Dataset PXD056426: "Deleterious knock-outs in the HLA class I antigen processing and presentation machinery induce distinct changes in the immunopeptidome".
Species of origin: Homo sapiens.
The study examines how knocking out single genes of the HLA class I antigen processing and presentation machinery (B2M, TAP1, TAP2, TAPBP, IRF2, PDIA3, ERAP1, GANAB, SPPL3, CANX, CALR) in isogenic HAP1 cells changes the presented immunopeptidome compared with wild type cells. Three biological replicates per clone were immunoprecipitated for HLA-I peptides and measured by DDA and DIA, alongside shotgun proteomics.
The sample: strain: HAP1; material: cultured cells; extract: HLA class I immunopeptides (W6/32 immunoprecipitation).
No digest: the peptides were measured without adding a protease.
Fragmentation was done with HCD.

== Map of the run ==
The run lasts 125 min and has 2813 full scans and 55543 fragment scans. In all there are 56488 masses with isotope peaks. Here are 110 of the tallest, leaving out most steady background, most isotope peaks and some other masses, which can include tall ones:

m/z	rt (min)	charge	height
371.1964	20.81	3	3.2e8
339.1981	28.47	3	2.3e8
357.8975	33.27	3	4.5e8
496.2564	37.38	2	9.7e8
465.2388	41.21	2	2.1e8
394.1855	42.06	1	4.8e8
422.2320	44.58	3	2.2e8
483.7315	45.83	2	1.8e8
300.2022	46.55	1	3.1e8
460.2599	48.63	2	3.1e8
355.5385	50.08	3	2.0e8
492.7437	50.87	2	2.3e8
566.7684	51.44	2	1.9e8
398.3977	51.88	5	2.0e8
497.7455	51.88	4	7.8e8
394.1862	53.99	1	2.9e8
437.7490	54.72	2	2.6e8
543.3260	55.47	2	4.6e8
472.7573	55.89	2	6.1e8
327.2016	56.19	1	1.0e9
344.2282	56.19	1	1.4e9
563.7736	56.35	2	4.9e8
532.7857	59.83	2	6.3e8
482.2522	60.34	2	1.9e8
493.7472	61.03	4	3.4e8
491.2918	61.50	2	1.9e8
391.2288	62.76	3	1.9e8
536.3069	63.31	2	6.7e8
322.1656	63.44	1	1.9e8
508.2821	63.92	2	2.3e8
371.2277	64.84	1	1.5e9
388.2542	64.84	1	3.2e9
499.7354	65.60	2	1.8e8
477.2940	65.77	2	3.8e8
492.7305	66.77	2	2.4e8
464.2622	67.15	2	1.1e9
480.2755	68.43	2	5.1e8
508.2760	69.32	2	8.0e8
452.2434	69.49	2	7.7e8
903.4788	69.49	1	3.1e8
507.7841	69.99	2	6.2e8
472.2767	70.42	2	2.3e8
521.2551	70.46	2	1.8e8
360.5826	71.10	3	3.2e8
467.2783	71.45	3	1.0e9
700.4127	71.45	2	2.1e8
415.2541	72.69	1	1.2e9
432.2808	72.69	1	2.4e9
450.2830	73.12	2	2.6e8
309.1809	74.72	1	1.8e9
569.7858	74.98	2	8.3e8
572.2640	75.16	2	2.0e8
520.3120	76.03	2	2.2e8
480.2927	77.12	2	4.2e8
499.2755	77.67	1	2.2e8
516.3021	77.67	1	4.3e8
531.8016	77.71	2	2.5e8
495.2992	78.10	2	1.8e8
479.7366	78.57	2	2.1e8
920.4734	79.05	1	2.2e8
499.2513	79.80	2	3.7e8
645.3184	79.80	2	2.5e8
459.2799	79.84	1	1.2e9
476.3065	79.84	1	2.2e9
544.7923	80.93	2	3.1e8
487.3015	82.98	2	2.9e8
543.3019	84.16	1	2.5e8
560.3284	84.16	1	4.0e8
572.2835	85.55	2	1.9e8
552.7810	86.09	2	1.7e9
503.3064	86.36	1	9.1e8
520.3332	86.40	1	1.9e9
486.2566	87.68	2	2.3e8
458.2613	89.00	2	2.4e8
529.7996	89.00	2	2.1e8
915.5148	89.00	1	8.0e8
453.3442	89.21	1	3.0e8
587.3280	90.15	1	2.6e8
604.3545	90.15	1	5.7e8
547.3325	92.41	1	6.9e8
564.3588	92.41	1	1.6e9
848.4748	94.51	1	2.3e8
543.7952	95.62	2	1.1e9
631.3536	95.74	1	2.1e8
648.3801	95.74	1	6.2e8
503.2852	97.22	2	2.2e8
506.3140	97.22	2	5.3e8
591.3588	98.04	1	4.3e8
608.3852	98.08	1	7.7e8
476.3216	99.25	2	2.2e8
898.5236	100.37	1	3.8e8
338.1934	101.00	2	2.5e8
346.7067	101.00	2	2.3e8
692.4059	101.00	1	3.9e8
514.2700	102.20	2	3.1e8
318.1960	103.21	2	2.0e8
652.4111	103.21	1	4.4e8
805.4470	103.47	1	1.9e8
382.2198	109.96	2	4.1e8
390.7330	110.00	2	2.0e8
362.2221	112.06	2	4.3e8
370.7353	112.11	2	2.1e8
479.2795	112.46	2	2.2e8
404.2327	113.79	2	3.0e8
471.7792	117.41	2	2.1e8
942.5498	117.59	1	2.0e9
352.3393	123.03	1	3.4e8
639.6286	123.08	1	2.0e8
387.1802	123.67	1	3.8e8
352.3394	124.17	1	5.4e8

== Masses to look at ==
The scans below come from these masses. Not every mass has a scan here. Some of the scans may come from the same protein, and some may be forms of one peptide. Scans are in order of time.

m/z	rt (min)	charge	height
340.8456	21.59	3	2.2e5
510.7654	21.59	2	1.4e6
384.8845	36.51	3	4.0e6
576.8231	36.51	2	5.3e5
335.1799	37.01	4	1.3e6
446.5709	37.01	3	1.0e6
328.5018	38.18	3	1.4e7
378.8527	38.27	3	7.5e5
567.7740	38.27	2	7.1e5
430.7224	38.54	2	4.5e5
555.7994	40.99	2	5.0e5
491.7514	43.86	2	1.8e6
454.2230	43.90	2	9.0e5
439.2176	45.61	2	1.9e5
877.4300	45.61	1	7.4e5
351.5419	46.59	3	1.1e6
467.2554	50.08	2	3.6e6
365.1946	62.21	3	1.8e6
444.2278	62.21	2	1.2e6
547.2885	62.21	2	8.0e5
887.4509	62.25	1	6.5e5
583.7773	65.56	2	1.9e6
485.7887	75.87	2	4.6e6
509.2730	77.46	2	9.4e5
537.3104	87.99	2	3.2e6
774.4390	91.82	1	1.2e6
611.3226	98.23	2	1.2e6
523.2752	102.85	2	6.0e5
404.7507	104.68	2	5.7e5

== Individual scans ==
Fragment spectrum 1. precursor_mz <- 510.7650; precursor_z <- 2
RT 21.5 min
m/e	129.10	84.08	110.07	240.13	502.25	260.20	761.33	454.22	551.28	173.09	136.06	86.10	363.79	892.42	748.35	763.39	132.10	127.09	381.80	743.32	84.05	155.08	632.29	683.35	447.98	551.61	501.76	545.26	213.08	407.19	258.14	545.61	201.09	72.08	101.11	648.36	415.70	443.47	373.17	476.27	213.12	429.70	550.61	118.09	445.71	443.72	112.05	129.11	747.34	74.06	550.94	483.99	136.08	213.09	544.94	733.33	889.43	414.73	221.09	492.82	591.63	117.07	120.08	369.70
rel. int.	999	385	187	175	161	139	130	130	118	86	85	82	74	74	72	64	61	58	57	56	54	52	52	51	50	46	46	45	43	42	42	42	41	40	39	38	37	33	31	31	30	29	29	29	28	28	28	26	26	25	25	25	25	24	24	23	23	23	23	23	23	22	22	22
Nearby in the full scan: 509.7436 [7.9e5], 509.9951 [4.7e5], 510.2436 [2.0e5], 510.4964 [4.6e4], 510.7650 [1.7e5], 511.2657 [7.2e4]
Peak identities: 132.10 -> y1 +L | 260.20 -> y2 +K | 476.27 -> y4 +SE | 648.36 -> y6 +TA | 763.39 -> y7 +D | 892.42 -> y8 +E | 258.14 -> b2 +KE | 373.17 -> b3 +D | 545.26 -> b5 +TA | 632.29 -> b6 +S | 761.33 -> b7 +E | 889.43 -> b8 +K | 240.13 -> b2-18 | 743.32 -> b7-18 | 101.11 -> a1 | 733.33 -> a7 | 501.76 -> precursor-18^2 | 502.25 -> precursor-17^2 | 74.06 -> Imm-T | 84.05 -> Imm-E-18 | 84.08 -> Imm-K-17 | 86.10 -> Imm-L/I
Best candidate: KEDTASEKL
ID confidence: 99%
From: EEIG family member 2 (EEIG2, Q5T8I3)

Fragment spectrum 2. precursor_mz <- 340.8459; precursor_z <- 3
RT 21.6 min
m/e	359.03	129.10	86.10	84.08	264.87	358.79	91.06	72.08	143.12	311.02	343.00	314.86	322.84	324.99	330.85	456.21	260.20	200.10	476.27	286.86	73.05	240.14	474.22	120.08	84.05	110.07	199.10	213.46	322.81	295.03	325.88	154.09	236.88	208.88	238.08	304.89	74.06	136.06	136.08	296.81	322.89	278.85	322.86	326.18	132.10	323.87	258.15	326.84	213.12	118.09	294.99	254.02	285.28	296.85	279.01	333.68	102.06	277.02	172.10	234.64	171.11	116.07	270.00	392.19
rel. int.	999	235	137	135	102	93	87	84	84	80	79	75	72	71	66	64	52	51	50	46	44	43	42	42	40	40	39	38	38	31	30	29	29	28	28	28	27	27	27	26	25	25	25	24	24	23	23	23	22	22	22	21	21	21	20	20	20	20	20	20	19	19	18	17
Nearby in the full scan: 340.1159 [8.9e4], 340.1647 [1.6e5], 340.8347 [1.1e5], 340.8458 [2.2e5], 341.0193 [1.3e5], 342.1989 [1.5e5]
The same neutral mass as scan 1, at another charge and at about the same time. Recurring here: that scan's b2, y1, y2 and y4.
Peak identities: 132.10 -> y1 +L | 260.20 -> y2 +K | 476.27 -> y4 +SE | 258.15 -> b2 +KE | 474.22 -> b4 +DT | 240.14 -> b2-18 | 456.21 -> b4-18 | 74.06 -> Imm-T | 84.05 -> Imm-E-18 | 84.08 -> Imm-K-17 | 86.10 -> Imm-L/I | 102.06 -> Imm-E
Best candidate: KEDTASEKL
ID confidence: 90%
From: EEIG family member 2 (EEIG2, Q5T8I3)

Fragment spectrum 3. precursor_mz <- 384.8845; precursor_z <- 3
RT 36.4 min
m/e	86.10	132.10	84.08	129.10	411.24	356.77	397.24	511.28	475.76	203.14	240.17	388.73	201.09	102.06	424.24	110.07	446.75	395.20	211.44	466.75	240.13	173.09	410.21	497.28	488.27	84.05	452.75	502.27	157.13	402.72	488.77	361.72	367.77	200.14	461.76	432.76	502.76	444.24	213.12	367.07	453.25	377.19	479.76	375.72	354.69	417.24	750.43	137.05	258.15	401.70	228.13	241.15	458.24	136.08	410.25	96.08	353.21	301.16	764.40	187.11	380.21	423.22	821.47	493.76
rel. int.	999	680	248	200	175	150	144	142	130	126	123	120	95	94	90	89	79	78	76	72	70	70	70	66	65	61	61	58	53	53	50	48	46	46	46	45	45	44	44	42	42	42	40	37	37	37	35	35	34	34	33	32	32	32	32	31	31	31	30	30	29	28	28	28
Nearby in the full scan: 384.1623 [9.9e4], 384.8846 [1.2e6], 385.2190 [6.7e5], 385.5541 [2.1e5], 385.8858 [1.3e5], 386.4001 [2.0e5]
Peak identities: 132.10 -> y1 +L | 203.14 -> y2 +A | 258.15 -> b2 +KE | 395.20 -> b3 +H | 750.43 -> b6 +KNL | 375.72 -> b6^2 | 821.47 -> b7 +A | 411.24 -> b7^2 | 475.76 -> b8^2 +E | 511.28 -> b9^2 +A | 240.13 -> b2-18 | 377.19 -> b3-18 | 402.72 -> b7-17^2 | 466.75 -> b8-18^2 | 502.27 -> b9-18^2 | 502.76 -> b9-17^2 | 173.09 -> int(AE-28) | 200.14 -> int(NL-28) | 201.09 -> int(AE) | 228.13 -> int(NL) | 84.05 -> Imm-E-18 | 84.08 -> Imm-K-17 | 86.10 -> Imm-L/I | 102.06 -> Imm-E | 110.07 -> Imm-H
Best candidate: KEHKNLAEAL
ID confidence: 99%
From: ATP-dependent zinc metalloprotease YME1L1 (YME1L1, Q96TA2)

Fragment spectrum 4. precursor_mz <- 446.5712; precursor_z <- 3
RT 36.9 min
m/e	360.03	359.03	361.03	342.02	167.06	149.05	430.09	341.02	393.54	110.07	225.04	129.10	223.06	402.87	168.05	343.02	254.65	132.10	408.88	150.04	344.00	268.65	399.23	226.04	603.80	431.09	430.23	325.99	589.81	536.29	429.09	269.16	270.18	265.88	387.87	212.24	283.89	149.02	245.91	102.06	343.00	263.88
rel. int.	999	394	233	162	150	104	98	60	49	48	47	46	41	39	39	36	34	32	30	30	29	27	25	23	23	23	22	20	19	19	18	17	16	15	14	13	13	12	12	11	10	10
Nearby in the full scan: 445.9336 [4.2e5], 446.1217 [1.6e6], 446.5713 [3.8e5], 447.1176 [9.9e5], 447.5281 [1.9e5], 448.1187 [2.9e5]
Peak identities: 132.10 -> y1 +L | 269.16 -> y2 +H | 399.23 -> b3 +REL | 536.29 -> b4 +H | 268.65 -> b4^2 | 603.80 -> b9^2 | 102.06 -> Imm-E | 110.07 -> Imm-H
Best candidate: RELHEKFEHL
ID confidence: 90%
From: Septin-8 (SEPTIN8, Q92599)

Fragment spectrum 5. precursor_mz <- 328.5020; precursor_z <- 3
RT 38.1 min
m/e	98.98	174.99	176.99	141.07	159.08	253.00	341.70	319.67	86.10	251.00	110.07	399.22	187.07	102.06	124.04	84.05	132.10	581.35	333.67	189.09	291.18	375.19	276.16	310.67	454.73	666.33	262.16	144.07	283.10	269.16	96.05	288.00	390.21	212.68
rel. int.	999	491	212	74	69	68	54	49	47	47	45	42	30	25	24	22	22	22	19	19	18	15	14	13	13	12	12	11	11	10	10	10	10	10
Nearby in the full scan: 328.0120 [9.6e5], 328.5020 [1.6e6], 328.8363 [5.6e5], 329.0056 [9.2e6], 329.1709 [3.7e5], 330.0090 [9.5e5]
Peak identities: 132.10 -> y1 +L | 269.16 -> y2 +H | 581.35 -> y5 +GRV | 291.18 -> y5^2 | 341.70 -> y6^2 +T | 399.22 -> y7^2 +D | 187.07 -> b2 +GE | 390.21 -> y7-18^2 | 454.73 -> y8-18^2 | 159.08 -> a2 | 84.05 -> Imm-E-18 | 86.10 -> Imm-L/I | 102.06 -> Imm-E | 110.07 -> Imm-H
Best candidate: GEDTGRVHL
ID confidence: 90%
From: SH3 domain-containing protein 19 (SH3D19, Q5HYK7)

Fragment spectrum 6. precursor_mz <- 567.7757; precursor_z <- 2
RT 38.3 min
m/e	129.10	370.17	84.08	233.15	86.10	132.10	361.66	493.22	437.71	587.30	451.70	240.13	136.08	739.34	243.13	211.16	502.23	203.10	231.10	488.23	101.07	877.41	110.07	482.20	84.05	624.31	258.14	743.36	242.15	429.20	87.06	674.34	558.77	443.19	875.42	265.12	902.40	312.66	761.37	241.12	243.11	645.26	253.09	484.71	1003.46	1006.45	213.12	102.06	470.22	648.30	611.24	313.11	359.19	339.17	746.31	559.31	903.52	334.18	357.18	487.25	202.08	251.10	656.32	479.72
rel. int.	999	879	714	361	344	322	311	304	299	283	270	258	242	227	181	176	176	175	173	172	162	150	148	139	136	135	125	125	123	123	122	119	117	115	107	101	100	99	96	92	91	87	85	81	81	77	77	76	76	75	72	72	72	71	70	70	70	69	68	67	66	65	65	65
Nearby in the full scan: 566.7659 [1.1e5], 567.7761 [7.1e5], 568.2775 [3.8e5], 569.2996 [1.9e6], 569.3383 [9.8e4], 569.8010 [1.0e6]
Peak identities: 132.10 -> y1 +L | 233.15 -> y2 +T | 648.30 -> y5 +HDY | 877.41 -> y8 +SAA | 1006.45 -> y9 +E | 258.14 -> b2 +KE | 487.25 -> b5 +SAA | 624.31 -> b6 +H | 312.66 -> b6^2 | 739.34 -> b7 +D | 370.17 -> b7^2 | 902.40 -> b8 +Y | 451.70 -> b8^2 | 1003.46 -> b9 +T | 502.23 -> b9^2 | 240.13 -> b2-18 | 241.12 -> b2-17 | 470.22 -> b5-17 | 361.66 -> b7-17^2 | 443.19 -> b8-17^2 | 558.77 -> precursor-18^2 | 253.09 -> int(HD) | 265.12 -> int(YT) | 84.05 -> Imm-E-18 | 84.08 -> Imm-K-17 | 86.10 -> Imm-L/I | 102.06 -> Imm-E | 110.07 -> Imm-H | 136.08 -> Imm-Y
Best candidate: KESAAHDYTL
ID confidence: 99%
From: Tyrosine-protein phosphatase non-receptor type 11 (PTPN11, Q06124)

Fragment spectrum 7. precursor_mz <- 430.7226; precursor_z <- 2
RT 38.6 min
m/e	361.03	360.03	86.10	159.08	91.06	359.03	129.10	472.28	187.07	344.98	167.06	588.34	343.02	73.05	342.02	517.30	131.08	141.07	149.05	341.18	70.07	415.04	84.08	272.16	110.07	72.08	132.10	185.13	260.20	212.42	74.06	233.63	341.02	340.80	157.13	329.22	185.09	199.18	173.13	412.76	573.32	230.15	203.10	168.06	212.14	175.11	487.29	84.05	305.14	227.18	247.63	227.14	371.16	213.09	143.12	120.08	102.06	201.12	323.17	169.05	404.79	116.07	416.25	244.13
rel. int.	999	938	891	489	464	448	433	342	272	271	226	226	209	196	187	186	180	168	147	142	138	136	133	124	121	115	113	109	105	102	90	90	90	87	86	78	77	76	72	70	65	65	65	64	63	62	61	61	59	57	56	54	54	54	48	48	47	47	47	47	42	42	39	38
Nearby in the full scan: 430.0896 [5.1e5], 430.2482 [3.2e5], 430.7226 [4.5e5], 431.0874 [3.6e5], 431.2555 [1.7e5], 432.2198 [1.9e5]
Peak identities: 132.10 -> y1 +L | 260.20 -> y2 +K | 472.28 -> y4 +PD | 573.32 -> y5 +T | 187.07 -> b2 +GE | 371.16 -> b4-18 | 159.08 -> a2 | 341.18 -> int(PDK) | 70.07 -> Imm-P | 74.06 -> Imm-T | 84.05 -> Imm-E-18 | 84.08 -> Imm-K-17 | 86.10 -> Imm-L/I | 102.06 -> Imm-E
Best candidate: GETTPDKL
ID confidence: 85%
From: NADH dehydrogenase [ubiquinone] flavoprotein 2, mitochondrial (NDUFV2, P19404)

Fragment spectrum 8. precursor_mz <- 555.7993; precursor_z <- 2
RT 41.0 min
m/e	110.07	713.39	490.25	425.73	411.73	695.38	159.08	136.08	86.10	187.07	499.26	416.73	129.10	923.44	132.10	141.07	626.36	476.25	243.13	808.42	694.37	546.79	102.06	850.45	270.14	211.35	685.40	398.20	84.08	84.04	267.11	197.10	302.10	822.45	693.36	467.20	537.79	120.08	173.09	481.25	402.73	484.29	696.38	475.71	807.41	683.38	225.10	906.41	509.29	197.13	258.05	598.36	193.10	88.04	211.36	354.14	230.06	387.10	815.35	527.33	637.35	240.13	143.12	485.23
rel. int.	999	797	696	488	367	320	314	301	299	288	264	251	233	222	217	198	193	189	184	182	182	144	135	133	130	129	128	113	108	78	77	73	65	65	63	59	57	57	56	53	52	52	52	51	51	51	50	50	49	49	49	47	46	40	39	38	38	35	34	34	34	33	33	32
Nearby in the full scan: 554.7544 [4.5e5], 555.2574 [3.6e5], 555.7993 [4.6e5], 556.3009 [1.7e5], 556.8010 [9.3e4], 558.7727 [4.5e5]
Peak identities: 132.10 -> y1 +L | 398.20 -> y3 +HE | 485.23 -> y4 +S | 484.29 -> b4 | 626.36 -> b6 +AA | 713.39 -> b7 +S | 850.45 -> b8 +H | 425.73 -> b8^2 | 490.25 -> b9^2 +E | 243.13 -> y2-18 | 695.38 -> b7-18 | 416.73 -> b8-18^2 | 481.25 -> b9-18^2 | 598.36 -> a6 | 685.40 -> a7 | 822.45 -> a8 | 546.79 -> precursor-18^2 | 141.07 -> int(AS-18) | 159.08 -> int(AS) | 197.10 -> int(SH-28) | 225.10 -> int(SH) | 267.11 -> int(HE) | 354.14 -> int(SHE) | 84.04 -> Imm-E-18 | 86.10 -> Imm-L/I | 102.06 -> Imm-E | 110.07 -> Imm-H
Best candidate: REVVAASHEL
ID confidence: 99%
From: Spectrin beta chain, non-erythrocytic 2 (SPTBN2, O15020)

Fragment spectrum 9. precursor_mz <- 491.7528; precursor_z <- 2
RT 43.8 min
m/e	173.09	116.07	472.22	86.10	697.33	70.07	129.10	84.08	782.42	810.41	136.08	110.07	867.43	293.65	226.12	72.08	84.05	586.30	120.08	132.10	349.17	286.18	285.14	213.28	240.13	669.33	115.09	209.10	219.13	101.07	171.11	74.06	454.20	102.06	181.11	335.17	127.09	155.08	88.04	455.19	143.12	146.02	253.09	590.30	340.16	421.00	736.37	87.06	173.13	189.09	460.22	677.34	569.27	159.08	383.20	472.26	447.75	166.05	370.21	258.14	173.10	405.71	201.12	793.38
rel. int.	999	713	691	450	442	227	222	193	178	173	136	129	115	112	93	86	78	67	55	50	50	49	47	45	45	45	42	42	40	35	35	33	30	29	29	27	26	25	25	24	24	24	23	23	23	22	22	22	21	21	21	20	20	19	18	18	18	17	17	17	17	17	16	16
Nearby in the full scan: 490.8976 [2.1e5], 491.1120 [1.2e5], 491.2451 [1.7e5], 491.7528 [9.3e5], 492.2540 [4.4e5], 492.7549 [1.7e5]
Peak identities: 116.07 -> y1 +P | 173.09 -> y2 +G | 286.18 -> y3 +L | 472.22 -> b4 | 569.27 -> b5 +P | 285.14 -> b5^2 | 697.33 -> b6 +Q | 349.17 -> b6^2 | 810.41 -> b7 +L | 405.71 -> b7^2 | 867.43 -> b8 +G | 155.08 -> y2-18 | 340.16 -> b3-17 | 454.20 -> b4-18 | 455.19 -> b4-17 | 793.38 -> b7-17 | 669.33 -> a6 | 782.42 -> a7 | 143.12 -> int(LG-28) | 171.11 -> int(LG) | 226.12 -> int(PQ) | 70.07 -> Imm-P | 84.05 -> Imm-E-18 | 86.10 -> Imm-L/I | 88.04 -> Imm-D | 101.07 -> Imm-Q | 102.06 -> Imm-E
Best candidate: READPQLGP
ID confidence: 99%
From: Polycomb protein SCMH1 (SCMH1, Q96GD3)

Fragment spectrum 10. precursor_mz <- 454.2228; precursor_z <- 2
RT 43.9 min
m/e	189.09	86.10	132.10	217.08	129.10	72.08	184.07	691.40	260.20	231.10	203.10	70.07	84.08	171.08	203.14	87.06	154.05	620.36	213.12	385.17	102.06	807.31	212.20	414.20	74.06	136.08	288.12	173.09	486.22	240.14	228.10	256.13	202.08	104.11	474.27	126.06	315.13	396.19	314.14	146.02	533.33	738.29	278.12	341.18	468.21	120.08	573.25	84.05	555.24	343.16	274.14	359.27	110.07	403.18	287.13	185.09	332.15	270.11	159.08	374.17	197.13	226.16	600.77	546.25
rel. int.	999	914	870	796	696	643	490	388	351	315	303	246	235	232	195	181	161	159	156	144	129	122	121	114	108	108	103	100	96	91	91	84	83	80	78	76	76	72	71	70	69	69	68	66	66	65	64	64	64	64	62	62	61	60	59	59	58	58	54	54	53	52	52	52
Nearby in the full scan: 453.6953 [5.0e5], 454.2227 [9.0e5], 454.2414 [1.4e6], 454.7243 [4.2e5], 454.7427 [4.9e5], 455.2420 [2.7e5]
Peak identities: 132.10 -> y1 +L | 203.14 -> y2 +A | 231.10 -> b2 +TE | 332.15 -> b3 +T | 403.18 -> b4 +A | 314.14 -> b3-18 | 385.17 -> b4-18 | 486.22 -> b5-18 | 573.25 -> b6-18 | 74.06 -> a1 | 203.10 -> a2 | 256.13 -> int(TAT-18) | 274.14 -> int(TAT) | 374.17 -> int(ATSN) | 84.05 -> Imm-E-18 | 86.10 -> Imm-L/I | 87.06 -> Imm-N | 102.06 -> Imm-E
Best candidate: TETATSNAL
ID confidence: 99%
From: Probable helicase with zinc finger domain (HELZ, P42694)

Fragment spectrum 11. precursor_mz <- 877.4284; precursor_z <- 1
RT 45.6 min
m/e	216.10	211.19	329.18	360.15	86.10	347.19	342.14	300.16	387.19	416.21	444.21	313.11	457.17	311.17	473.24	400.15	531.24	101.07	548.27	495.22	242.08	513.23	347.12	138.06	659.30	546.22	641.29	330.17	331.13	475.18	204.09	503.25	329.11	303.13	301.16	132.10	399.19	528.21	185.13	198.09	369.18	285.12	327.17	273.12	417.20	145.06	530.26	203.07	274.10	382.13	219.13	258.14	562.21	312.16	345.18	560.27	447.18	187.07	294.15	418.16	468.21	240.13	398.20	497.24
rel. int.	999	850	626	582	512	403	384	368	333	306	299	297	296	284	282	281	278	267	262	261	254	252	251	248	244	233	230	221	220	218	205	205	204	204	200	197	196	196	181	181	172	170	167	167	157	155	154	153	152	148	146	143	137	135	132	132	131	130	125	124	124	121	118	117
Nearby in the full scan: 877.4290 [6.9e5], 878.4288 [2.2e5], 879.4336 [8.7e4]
Peak identities: 132.10 -> y1 +L | 219.13 -> y2 +S | 347.19 -> y3 +Q | 185.13 -> b2 +IA | 300.16 -> b3 +D | 387.19 -> b4 +S | 444.21 -> b5 +G | 531.24 -> b6 +S | 659.30 -> b7 +Q | 329.18 -> y3-18 | 416.21 -> y4-18 | 417.20 -> y4-17 | 473.24 -> y5-18 | 560.27 -> y6-18 | 369.18 -> b4-18 | 513.23 -> b6-18 | 641.29 -> b7-18 | 503.25 -> a6 | 273.12 -> int(GSQ) | 274.10 -> int(ADS) | 285.12 -> int(SQS-18) | 303.13 -> int(SQS) | 331.13 -> int(ADSG) | 347.12 -> int(DSGS) | 360.15 -> int(SGSQ) | 86.10 -> Imm-L/I | 101.07 -> Imm-Q
Best candidate: IADSGSQSL
ID confidence: 99%
From: GREB1-like protein (GREB1L, Q9C091)

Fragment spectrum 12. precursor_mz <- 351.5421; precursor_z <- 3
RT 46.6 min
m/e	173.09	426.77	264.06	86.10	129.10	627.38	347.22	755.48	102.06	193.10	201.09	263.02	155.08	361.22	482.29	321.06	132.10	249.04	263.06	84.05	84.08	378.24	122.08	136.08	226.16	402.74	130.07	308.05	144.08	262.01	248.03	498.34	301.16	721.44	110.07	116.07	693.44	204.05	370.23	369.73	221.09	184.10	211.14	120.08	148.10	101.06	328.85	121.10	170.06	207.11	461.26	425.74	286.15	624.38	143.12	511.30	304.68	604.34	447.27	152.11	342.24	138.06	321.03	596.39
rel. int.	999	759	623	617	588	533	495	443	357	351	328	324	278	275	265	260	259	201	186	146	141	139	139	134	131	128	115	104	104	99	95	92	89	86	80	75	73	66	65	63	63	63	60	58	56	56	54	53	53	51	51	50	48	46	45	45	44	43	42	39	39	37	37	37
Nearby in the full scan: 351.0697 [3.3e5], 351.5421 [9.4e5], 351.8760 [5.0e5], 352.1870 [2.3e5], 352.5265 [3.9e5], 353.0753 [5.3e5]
Peak identities: 132.10 -> y1 +L | 342.24 -> y3 +PL | 498.34 -> y4 +R | 627.38 -> y5 +E | 755.48 -> y6 +K | 378.24 -> y6^2 | 426.77 -> y7^2 +P | 201.09 -> b2 +AE | 461.26 -> b8^2 | 369.73 -> y6-17^2 | 482.29 -> y8-18^2 | 173.09 -> a2 | 511.30 -> int(PKER) | 721.44 -> int(PKERPL) | 84.05 -> Imm-E-18 | 84.08 -> Imm-K-17 | 86.10 -> Imm-L/I | 102.06 -> Imm-E
Best candidate: AEPKERPLL
ID confidence: 99%
From: AF4/FMR2 family member 2 (AFF2, P51816)

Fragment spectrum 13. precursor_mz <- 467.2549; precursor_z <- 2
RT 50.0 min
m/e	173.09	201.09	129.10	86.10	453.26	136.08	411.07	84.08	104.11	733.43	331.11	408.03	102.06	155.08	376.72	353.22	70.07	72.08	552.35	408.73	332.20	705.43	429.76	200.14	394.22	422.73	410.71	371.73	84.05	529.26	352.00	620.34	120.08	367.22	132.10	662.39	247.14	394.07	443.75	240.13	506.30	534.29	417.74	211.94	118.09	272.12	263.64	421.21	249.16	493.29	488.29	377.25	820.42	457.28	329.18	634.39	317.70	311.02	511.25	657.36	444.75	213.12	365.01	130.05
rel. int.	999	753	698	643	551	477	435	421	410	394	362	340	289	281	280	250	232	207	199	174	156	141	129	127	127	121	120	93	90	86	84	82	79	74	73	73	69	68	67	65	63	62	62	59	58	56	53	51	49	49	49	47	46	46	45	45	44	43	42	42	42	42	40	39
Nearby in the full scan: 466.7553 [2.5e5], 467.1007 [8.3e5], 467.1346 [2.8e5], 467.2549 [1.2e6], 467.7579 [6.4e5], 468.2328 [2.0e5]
Peak identities: 132.10 -> y1 +I | 534.29 -> y5 | 662.39 -> y6 +K | 733.43 -> y7 +A | 367.22 -> y7^2 | 201.09 -> b2 +AE | 272.12 -> b3 +A | 422.73 -> y8-18^2 | 173.09 -> a2 | 329.18 -> int(EAK) | 84.05 -> Imm-E-18 | 84.08 -> Imm-K-17 | 86.10 -> Imm-L/I | 102.06 -> Imm-E
Best candidate: AEAKSMLAI
ID confidence: 70%
From: SH3 domain-containing protein 19 (SH3D19, Q5HYK7), if the peptide is right

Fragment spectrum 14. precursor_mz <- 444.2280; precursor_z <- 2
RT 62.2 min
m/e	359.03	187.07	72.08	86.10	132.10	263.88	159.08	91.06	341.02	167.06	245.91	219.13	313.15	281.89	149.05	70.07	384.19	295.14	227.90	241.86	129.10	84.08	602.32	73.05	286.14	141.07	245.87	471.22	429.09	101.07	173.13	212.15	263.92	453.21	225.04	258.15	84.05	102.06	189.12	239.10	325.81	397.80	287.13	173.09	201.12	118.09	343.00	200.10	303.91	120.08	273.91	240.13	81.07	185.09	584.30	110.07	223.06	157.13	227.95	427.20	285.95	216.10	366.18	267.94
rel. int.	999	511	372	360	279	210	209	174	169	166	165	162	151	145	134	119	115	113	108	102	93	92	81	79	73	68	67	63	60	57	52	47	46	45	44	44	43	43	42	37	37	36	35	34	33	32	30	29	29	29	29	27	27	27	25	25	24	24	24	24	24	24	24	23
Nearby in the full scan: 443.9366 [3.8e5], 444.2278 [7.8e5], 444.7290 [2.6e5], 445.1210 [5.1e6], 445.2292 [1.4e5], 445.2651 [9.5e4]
Peak identities: 132.10 -> y1 +L | 219.13 -> y2 +S | 602.32 -> y6 | 187.07 -> b2 +GE | 286.14 -> b3 +V | 201.12 -> y2-18 | 584.30 -> y6-18 | 159.08 -> a2 | 258.15 -> a3 | 287.13 -> int(SQA) | 295.14 -> int(PSQ-18) | 313.15 -> int(PSQ) | 384.19 -> int(PSQA) | 471.22 -> int(PSQAS) | 70.07 -> Imm-P | 72.08 -> Imm-V | 84.05 -> Imm-E-18 | 86.10 -> Imm-L/I | 101.07 -> Imm-Q | 102.06 -> Imm-E
Best candidate: GEVPSQASL
ID confidence: 90%
From: Zinc finger protein 18 (ZNF18, P17022)

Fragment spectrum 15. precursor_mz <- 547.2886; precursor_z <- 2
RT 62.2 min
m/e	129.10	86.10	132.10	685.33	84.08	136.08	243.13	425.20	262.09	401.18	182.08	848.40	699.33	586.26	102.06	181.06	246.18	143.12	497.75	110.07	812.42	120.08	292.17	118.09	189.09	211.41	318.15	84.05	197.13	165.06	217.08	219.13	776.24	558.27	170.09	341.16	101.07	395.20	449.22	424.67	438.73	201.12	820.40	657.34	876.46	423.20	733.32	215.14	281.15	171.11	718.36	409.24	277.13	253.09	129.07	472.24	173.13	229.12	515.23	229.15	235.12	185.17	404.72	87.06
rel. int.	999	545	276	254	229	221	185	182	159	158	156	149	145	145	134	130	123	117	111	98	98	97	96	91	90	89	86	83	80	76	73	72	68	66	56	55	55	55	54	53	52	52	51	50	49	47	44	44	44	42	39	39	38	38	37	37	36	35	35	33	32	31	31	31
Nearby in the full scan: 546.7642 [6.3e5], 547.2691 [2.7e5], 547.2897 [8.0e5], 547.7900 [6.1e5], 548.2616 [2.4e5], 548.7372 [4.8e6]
Peak identities: 118.09 -> y1 +V | 246.18 -> y2 +K | 409.24 -> y3 +Y | 404.72 -> y6^2 +HYV | 171.11 -> b2 +GL | 423.20 -> b4 +DH | 586.26 -> b5 +Y | 685.33 -> b6 +V | 848.40 -> b7 +Y | 229.15 -> y2-17 | 143.12 -> a2 | 395.20 -> a4 | 558.27 -> a5 | 657.34 -> a6 | 820.40 -> a7 | 515.23 -> int(DHYV) | 84.08 -> Imm-K-17 | 86.10 -> Imm-L/I | 110.07 -> Imm-H | 136.08 -> Imm-Y
Best candidate: GLDHYVYKV
ID confidence: 99%
From: Probable helicase with zinc finger domain (HELZ, P42694)

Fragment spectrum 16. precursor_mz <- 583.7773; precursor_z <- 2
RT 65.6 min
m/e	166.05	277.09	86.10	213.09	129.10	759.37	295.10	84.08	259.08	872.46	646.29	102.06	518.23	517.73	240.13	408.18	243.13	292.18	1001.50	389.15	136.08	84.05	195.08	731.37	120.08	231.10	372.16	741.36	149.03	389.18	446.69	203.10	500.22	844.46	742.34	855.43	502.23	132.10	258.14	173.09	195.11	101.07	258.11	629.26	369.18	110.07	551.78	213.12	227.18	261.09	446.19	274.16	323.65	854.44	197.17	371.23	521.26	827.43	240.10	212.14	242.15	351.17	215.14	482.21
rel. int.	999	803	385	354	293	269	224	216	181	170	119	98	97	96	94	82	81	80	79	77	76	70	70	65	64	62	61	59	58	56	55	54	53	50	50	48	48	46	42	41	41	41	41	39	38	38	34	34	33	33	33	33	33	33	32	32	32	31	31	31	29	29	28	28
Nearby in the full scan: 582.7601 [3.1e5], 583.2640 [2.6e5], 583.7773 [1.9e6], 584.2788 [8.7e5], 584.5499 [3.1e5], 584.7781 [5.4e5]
Peak identities: 166.05 -> y1 +M[Oxidation] | 295.10 -> y2 +E | 408.18 -> y3 +L | 521.26 -> y4 +L | 258.14 -> b2 +KE | 389.18 -> b3 +M | 518.23 -> b4 +E | 646.29 -> b5 +Q | 323.65 -> b5^2 | 759.37 -> b6 +L | 872.46 -> b7 +L | 1001.50 -> b8 +E | 231.10 -> y2-64 | 277.09 -> y2-18 | 240.13 -> b2-18 | 372.16 -> b3-17 | 500.22 -> b4-18 | 629.26 -> b5-17 | 741.36 -> b6-18 | 742.34 -> b6-17 | 854.44 -> b7-18 | 855.43 -> b7-17 | 731.37 -> a6 | 844.46 -> a7 | 551.78 -> precursor-64^2 | 215.14 -> int(LE-28) | 227.18 -> int(LL) | 240.10 -> int(EQ-18) | 242.15 -> int(QL) | 243.13 -> int(LE) | 258.11 -> int(EQ) | 261.09 -> int(EM) | 389.15 -> int(MEQ) | 502.23 -> int(MEQL) | 84.05 -> Imm-E-18 | 84.08 -> Imm-K-17 | 86.10 -> Imm-L/I | 101.07 -> Imm-Q | 102.06 -> Imm-E
Best candidate: KEMEQLLEM[Oxidation]
ID confidence: 99%
From: Small kinetochore-associated protein (KNSTRN, Q9Y448)

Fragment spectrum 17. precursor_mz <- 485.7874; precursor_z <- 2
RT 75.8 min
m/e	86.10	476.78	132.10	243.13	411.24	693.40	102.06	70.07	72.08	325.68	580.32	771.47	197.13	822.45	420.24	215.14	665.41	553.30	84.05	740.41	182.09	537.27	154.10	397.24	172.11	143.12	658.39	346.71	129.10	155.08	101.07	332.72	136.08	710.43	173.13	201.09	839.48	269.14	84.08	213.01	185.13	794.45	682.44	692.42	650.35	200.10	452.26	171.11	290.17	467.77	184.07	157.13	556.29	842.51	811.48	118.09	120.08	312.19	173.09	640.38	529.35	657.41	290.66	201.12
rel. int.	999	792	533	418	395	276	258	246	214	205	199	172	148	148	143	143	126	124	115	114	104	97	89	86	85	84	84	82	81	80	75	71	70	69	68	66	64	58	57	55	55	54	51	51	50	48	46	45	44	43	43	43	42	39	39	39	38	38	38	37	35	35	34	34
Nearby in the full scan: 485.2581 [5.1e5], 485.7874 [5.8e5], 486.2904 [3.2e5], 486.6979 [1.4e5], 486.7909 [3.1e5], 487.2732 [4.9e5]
Peak identities: 132.10 -> y1 +L | 658.39 -> y6 | 771.47 -> y7 +I | 842.51 -> y8 +A | 200.10 -> b2 +QA | 710.43 -> b7 | 839.48 -> b8 +E | 420.24 -> b8^2 | 243.13 -> y2-18 | 640.38 -> y6-18 | 182.09 -> b2-18 | 452.26 -> b4-17 | 580.32 -> b6-17 | 290.17 -> b6-18^2 | 290.66 -> b6-17^2 | 692.42 -> b7-18 | 693.40 -> b7-17 | 346.71 -> b7-18^2 | 822.45 -> b8-17 | 411.24 -> b8-18^2 | 101.07 -> a1 | 172.11 -> a2 | 682.44 -> a7 | 811.48 -> a8 | 476.78 -> precursor-18^2 | 143.12 -> int(GL-28) | 157.13 -> int(AI-28) | 171.11 -> int(GL) | 185.13 -> int(AI) | 84.05 -> Imm-E-18 | 86.10 -> Imm-L/I | 102.06 -> Imm-E
Best candidate: QAIRAGLEL
ID confidence: 99%
From: Sister chromatid cohesion protein PDS5 homolog B (PDS5B, Q9NTI5)

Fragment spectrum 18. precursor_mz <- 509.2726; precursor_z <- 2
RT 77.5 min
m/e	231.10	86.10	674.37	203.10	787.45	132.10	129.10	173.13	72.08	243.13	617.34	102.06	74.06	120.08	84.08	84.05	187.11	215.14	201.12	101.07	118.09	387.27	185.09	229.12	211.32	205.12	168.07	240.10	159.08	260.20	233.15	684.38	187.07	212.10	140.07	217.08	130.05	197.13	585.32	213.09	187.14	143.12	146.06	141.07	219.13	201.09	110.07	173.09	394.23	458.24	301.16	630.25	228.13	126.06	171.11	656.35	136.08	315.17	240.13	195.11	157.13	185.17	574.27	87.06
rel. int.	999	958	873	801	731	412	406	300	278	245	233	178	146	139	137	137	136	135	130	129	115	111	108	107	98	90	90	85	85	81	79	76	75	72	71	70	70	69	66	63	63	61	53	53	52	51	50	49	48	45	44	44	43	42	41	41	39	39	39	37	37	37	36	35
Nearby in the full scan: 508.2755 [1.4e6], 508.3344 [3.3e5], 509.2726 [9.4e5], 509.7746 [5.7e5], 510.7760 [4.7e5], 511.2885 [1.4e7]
Peak identities: 132.10 -> y1 +L | 233.15 -> y2 +T | 617.34 -> y5 +PRM | 674.37 -> y6 +G | 787.45 -> y7 +I | 394.23 -> y7^2 | 231.10 -> b2 +TE | 215.14 -> y2-18 | 656.35 -> y6-18 | 213.09 -> b2-18 | 74.06 -> a1 | 203.10 -> a2 | 143.12 -> int(IG-28) | 171.11 -> int(IG) | 243.13 -> int(EI) | 84.05 -> Imm-E-18 | 86.10 -> Imm-L/I | 102.06 -> Imm-E
Best candidate: TEIGPRMTL
ID confidence: 99%
From: Suppressor of SWI4 1 homolog (PPAN, Q9NQ55)

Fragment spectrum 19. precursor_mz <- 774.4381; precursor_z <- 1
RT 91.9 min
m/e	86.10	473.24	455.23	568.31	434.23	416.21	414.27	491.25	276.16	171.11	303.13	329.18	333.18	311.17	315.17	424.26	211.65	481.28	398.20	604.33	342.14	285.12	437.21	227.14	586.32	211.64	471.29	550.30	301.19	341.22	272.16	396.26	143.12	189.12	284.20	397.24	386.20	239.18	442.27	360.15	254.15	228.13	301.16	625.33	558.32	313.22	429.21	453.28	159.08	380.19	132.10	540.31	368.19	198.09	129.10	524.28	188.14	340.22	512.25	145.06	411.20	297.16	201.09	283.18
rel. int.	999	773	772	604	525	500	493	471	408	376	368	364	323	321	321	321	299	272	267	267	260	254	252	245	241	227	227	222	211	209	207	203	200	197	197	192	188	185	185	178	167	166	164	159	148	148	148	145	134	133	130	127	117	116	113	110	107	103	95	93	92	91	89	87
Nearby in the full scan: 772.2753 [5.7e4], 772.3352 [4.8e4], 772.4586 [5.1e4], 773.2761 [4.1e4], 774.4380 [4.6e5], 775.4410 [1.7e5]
Peak identities: 132.10 -> y1 +L | 189.12 -> y2 +G | 276.16 -> y3 +S | 333.18 -> y4 +G | 434.23 -> y5 +T | 491.25 -> y6 +G | 604.33 -> y7 +L | 171.11 -> b2 +GL | 284.20 -> b3 +L | 341.22 -> b4 +G | 442.27 -> b5 +T | 586.32 -> b7 +GS | 315.17 -> y4-18 | 416.21 -> y5-18 | 473.24 -> y6-18 | 424.26 -> b5-18 | 481.28 -> b6-18 | 568.31 -> b7-18 | 625.33 -> b8-18 | 143.12 -> a2 | 313.22 -> a4 | 414.27 -> a5 | 558.32 -> a7 | 145.06 -> int(GS) | 159.08 -> int(GT) | 254.15 -> int(LGT-18) | 272.16 -> int(LGT) | 303.13 -> int(GTGS) | 329.18 -> int(LGTG) | 86.10 -> Imm-L/I
Best candidate: GLLGTGSGL
ID confidence: 99%
From: Decreased expression in renal and prostate cancer protein (DERPC, P0CG12)

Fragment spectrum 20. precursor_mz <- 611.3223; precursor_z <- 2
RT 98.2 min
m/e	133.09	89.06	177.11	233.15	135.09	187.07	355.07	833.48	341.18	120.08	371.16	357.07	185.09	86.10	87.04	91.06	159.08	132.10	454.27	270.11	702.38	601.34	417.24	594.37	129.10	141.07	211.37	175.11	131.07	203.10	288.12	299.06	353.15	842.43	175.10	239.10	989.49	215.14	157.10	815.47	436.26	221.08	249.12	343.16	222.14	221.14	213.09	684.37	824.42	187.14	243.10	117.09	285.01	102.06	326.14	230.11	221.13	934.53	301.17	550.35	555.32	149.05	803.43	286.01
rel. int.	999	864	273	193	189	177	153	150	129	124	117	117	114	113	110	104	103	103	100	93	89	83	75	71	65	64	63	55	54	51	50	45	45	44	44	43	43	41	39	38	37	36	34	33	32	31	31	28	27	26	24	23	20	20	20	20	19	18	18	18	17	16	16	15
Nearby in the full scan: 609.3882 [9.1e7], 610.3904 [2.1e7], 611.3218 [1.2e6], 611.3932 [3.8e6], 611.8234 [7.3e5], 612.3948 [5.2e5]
Relative to scan 7, the neutral mass is about 361.20 Da heavier. Shared peaks include that scan's b2 and y1. Moved by the same mass: scan 7's y4 to 833.48 (y7 here), y5 to 934.53 (y8 here).
Peak identities: 132.10 -> y1 +L | 233.15 -> y2 +T | 833.48 -> y7 | 417.24 -> y7^2 | 934.53 -> y8 +T | 187.07 -> b2 +GE | 288.12 -> b3 +T | 842.43 -> b8 | 989.49 -> b9 +F | 215.14 -> y2-18 | 815.47 -> y7-18 | 270.11 -> b3-18 | 371.16 -> b4-18 | 824.42 -> b8-18 | 159.08 -> a2 | 341.18 -> int(PDK) | 454.27 -> int(PDKL) | 601.34 -> int(PDKLF) | 702.38 -> int(PDKLFT) | 86.10 -> Imm-L/I | 102.06 -> Imm-E | 120.08 -> Imm-F
Best candidate: GETTPDKLFTL
ID confidence: 99%
From: NADH dehydrogenase [ubiquinone] flavoprotein 2, mitochondrial (NDUFV2, P19404)

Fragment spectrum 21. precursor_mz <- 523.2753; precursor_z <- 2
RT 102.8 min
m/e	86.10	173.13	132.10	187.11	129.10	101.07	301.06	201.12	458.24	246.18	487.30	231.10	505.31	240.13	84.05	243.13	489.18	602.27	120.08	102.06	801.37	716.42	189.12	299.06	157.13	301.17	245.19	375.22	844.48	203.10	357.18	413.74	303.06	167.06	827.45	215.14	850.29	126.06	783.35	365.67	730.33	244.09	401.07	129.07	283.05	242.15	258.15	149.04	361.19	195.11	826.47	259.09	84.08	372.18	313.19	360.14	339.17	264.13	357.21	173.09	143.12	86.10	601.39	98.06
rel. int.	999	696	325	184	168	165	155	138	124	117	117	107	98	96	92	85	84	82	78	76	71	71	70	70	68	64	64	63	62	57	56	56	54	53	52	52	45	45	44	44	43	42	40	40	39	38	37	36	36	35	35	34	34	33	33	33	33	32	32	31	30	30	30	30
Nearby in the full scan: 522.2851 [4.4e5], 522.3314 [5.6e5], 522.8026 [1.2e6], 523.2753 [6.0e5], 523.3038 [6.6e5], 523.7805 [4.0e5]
Peak identities: 132.10 -> y1 +L | 245.19 -> y2 +I | 231.10 -> b2 +TE | 360.14 -> b3 +E | 489.18 -> b4 +E | 602.27 -> b5 +L | 730.33 -> b6 +Q | 801.37 -> b7 +A | 783.35 -> b7-18 | 203.10 -> a2 | 313.19 -> int(LQA) | 372.18 -> int(EEL) | 84.05 -> Imm-E-18 | 86.10 -> Imm-L/I | 101.07 -> Imm-Q | 102.06 -> Imm-E
Best candidate: TEEELQAIL
ID confidence: 99%
From: Suppressor of SWI4 1 homolog (PPAN, Q9NQ55)

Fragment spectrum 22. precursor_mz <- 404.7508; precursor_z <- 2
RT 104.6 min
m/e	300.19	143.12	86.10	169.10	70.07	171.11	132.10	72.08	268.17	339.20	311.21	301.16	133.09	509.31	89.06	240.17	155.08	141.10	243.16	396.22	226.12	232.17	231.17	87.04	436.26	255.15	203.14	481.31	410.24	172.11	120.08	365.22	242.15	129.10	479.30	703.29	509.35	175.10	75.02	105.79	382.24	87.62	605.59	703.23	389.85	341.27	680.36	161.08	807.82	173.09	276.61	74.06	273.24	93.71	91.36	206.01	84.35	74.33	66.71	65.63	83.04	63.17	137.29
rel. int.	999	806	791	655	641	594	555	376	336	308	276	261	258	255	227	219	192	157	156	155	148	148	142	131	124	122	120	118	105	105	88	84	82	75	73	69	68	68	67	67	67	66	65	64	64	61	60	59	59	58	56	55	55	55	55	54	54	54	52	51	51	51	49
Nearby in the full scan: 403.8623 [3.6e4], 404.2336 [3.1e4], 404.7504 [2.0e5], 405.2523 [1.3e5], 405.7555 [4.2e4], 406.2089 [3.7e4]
Peak identities: 132.10 -> y1 +L | 203.14 -> y2 +A | 300.19 -> y3 +P | 171.11 -> b2 +AV | 242.15 -> b3 +A | 339.20 -> b4 +P | 396.22 -> b5 +G | 509.31 -> b6 +I | 143.12 -> a2 | 311.21 -> a4 | 481.31 -> a6 | 141.10 -> int(AP-28) | 155.08 -> int(PG) | 169.10 -> int(AP) | 226.12 -> int(APG) | 268.17 -> int(VAP) | 365.22 -> int(PGIP) | 436.26 -> int(PGIPA) | 70.07 -> Imm-P | 72.08 -> Imm-V | 86.10 -> Imm-L/I
Best candidate: AVAPGIPAL
ID confidence: 60%
Other candidates: GLPIQPAL, 35%
From: Protein FAM118A (FAM118A, Q9NWS6), if the peptide is right

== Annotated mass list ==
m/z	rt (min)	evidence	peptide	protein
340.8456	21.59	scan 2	KEDTASEKL	EEIG2
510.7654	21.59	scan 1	KEDTASEKL	EEIG2
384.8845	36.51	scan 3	KEHKNLAEAL	YME1L1
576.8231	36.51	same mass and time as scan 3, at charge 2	KEHKNLAEAL	YME1L1
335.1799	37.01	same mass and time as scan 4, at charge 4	RELHEKFEHL	SEPTIN8
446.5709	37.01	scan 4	RELHEKFEHL	SEPTIN8
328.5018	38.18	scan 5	GEDTGRVHL	SH3D19
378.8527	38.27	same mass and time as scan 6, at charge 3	KESAAHDYTL	PTPN11
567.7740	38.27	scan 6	KESAAHDYTL	PTPN11
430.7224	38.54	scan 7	GETTPDKL	NDUFV2
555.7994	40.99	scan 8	REVVAASHEL	SPTBN2
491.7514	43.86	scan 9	READPQLGP	SCMH1
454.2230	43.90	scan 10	TETATSNAL	HELZ
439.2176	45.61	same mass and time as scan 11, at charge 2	IADSGSQSL	GREB1L
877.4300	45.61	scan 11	IADSGSQSL	GREB1L
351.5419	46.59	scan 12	AEPKERPLL	AFF2
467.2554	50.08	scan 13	AEAKSMLAI (uncertain)	SH3D19, if the peptide is right
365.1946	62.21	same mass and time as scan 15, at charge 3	GLDHYVYKV	HELZ
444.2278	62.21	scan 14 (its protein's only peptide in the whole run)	GEVPSQASL	ZNF18 (rests on one peptide)
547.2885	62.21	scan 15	GLDHYVYKV	HELZ
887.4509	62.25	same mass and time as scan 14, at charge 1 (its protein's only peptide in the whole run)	GEVPSQASL	ZNF18 (rests on one peptide)
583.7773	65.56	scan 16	KEMEQLLEM[Oxidation]	KNSTRN
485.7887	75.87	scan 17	QAIRAGLEL	PDS5B
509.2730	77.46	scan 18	TEIGPRMTL	PPAN
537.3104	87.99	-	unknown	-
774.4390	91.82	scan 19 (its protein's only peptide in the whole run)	GLLGTGSGL	DERPC (rests on one peptide)
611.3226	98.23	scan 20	GETTPDKLFTL	NDUFV2
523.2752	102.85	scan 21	TEEELQAIL	PPAN
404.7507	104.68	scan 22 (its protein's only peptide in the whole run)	AVAPGIPAL (uncertain)	FAM118A, if the peptide is right (rests on one peptide)

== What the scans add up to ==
- Scans 7 and 20: 2 peptides of NADH dehydrogenase [ubiquinone] flavoprotein 2, mitochondrial (NDUFV2, P19404). These scans cover residues 161-171 of its 249 residues.
- Scans 10 and 15: 2 peptides of Probable helicase with zinc finger domain (HELZ, P42694). These scans cover residues 142-150 and 341-349 of its 1942 residues.
- Scans 18 and 21: 2 peptides of Suppressor of SWI4 1 homolog (PPAN, Q9NQ55). These scans cover residues 273-281 and 304-312 of its 473 residues.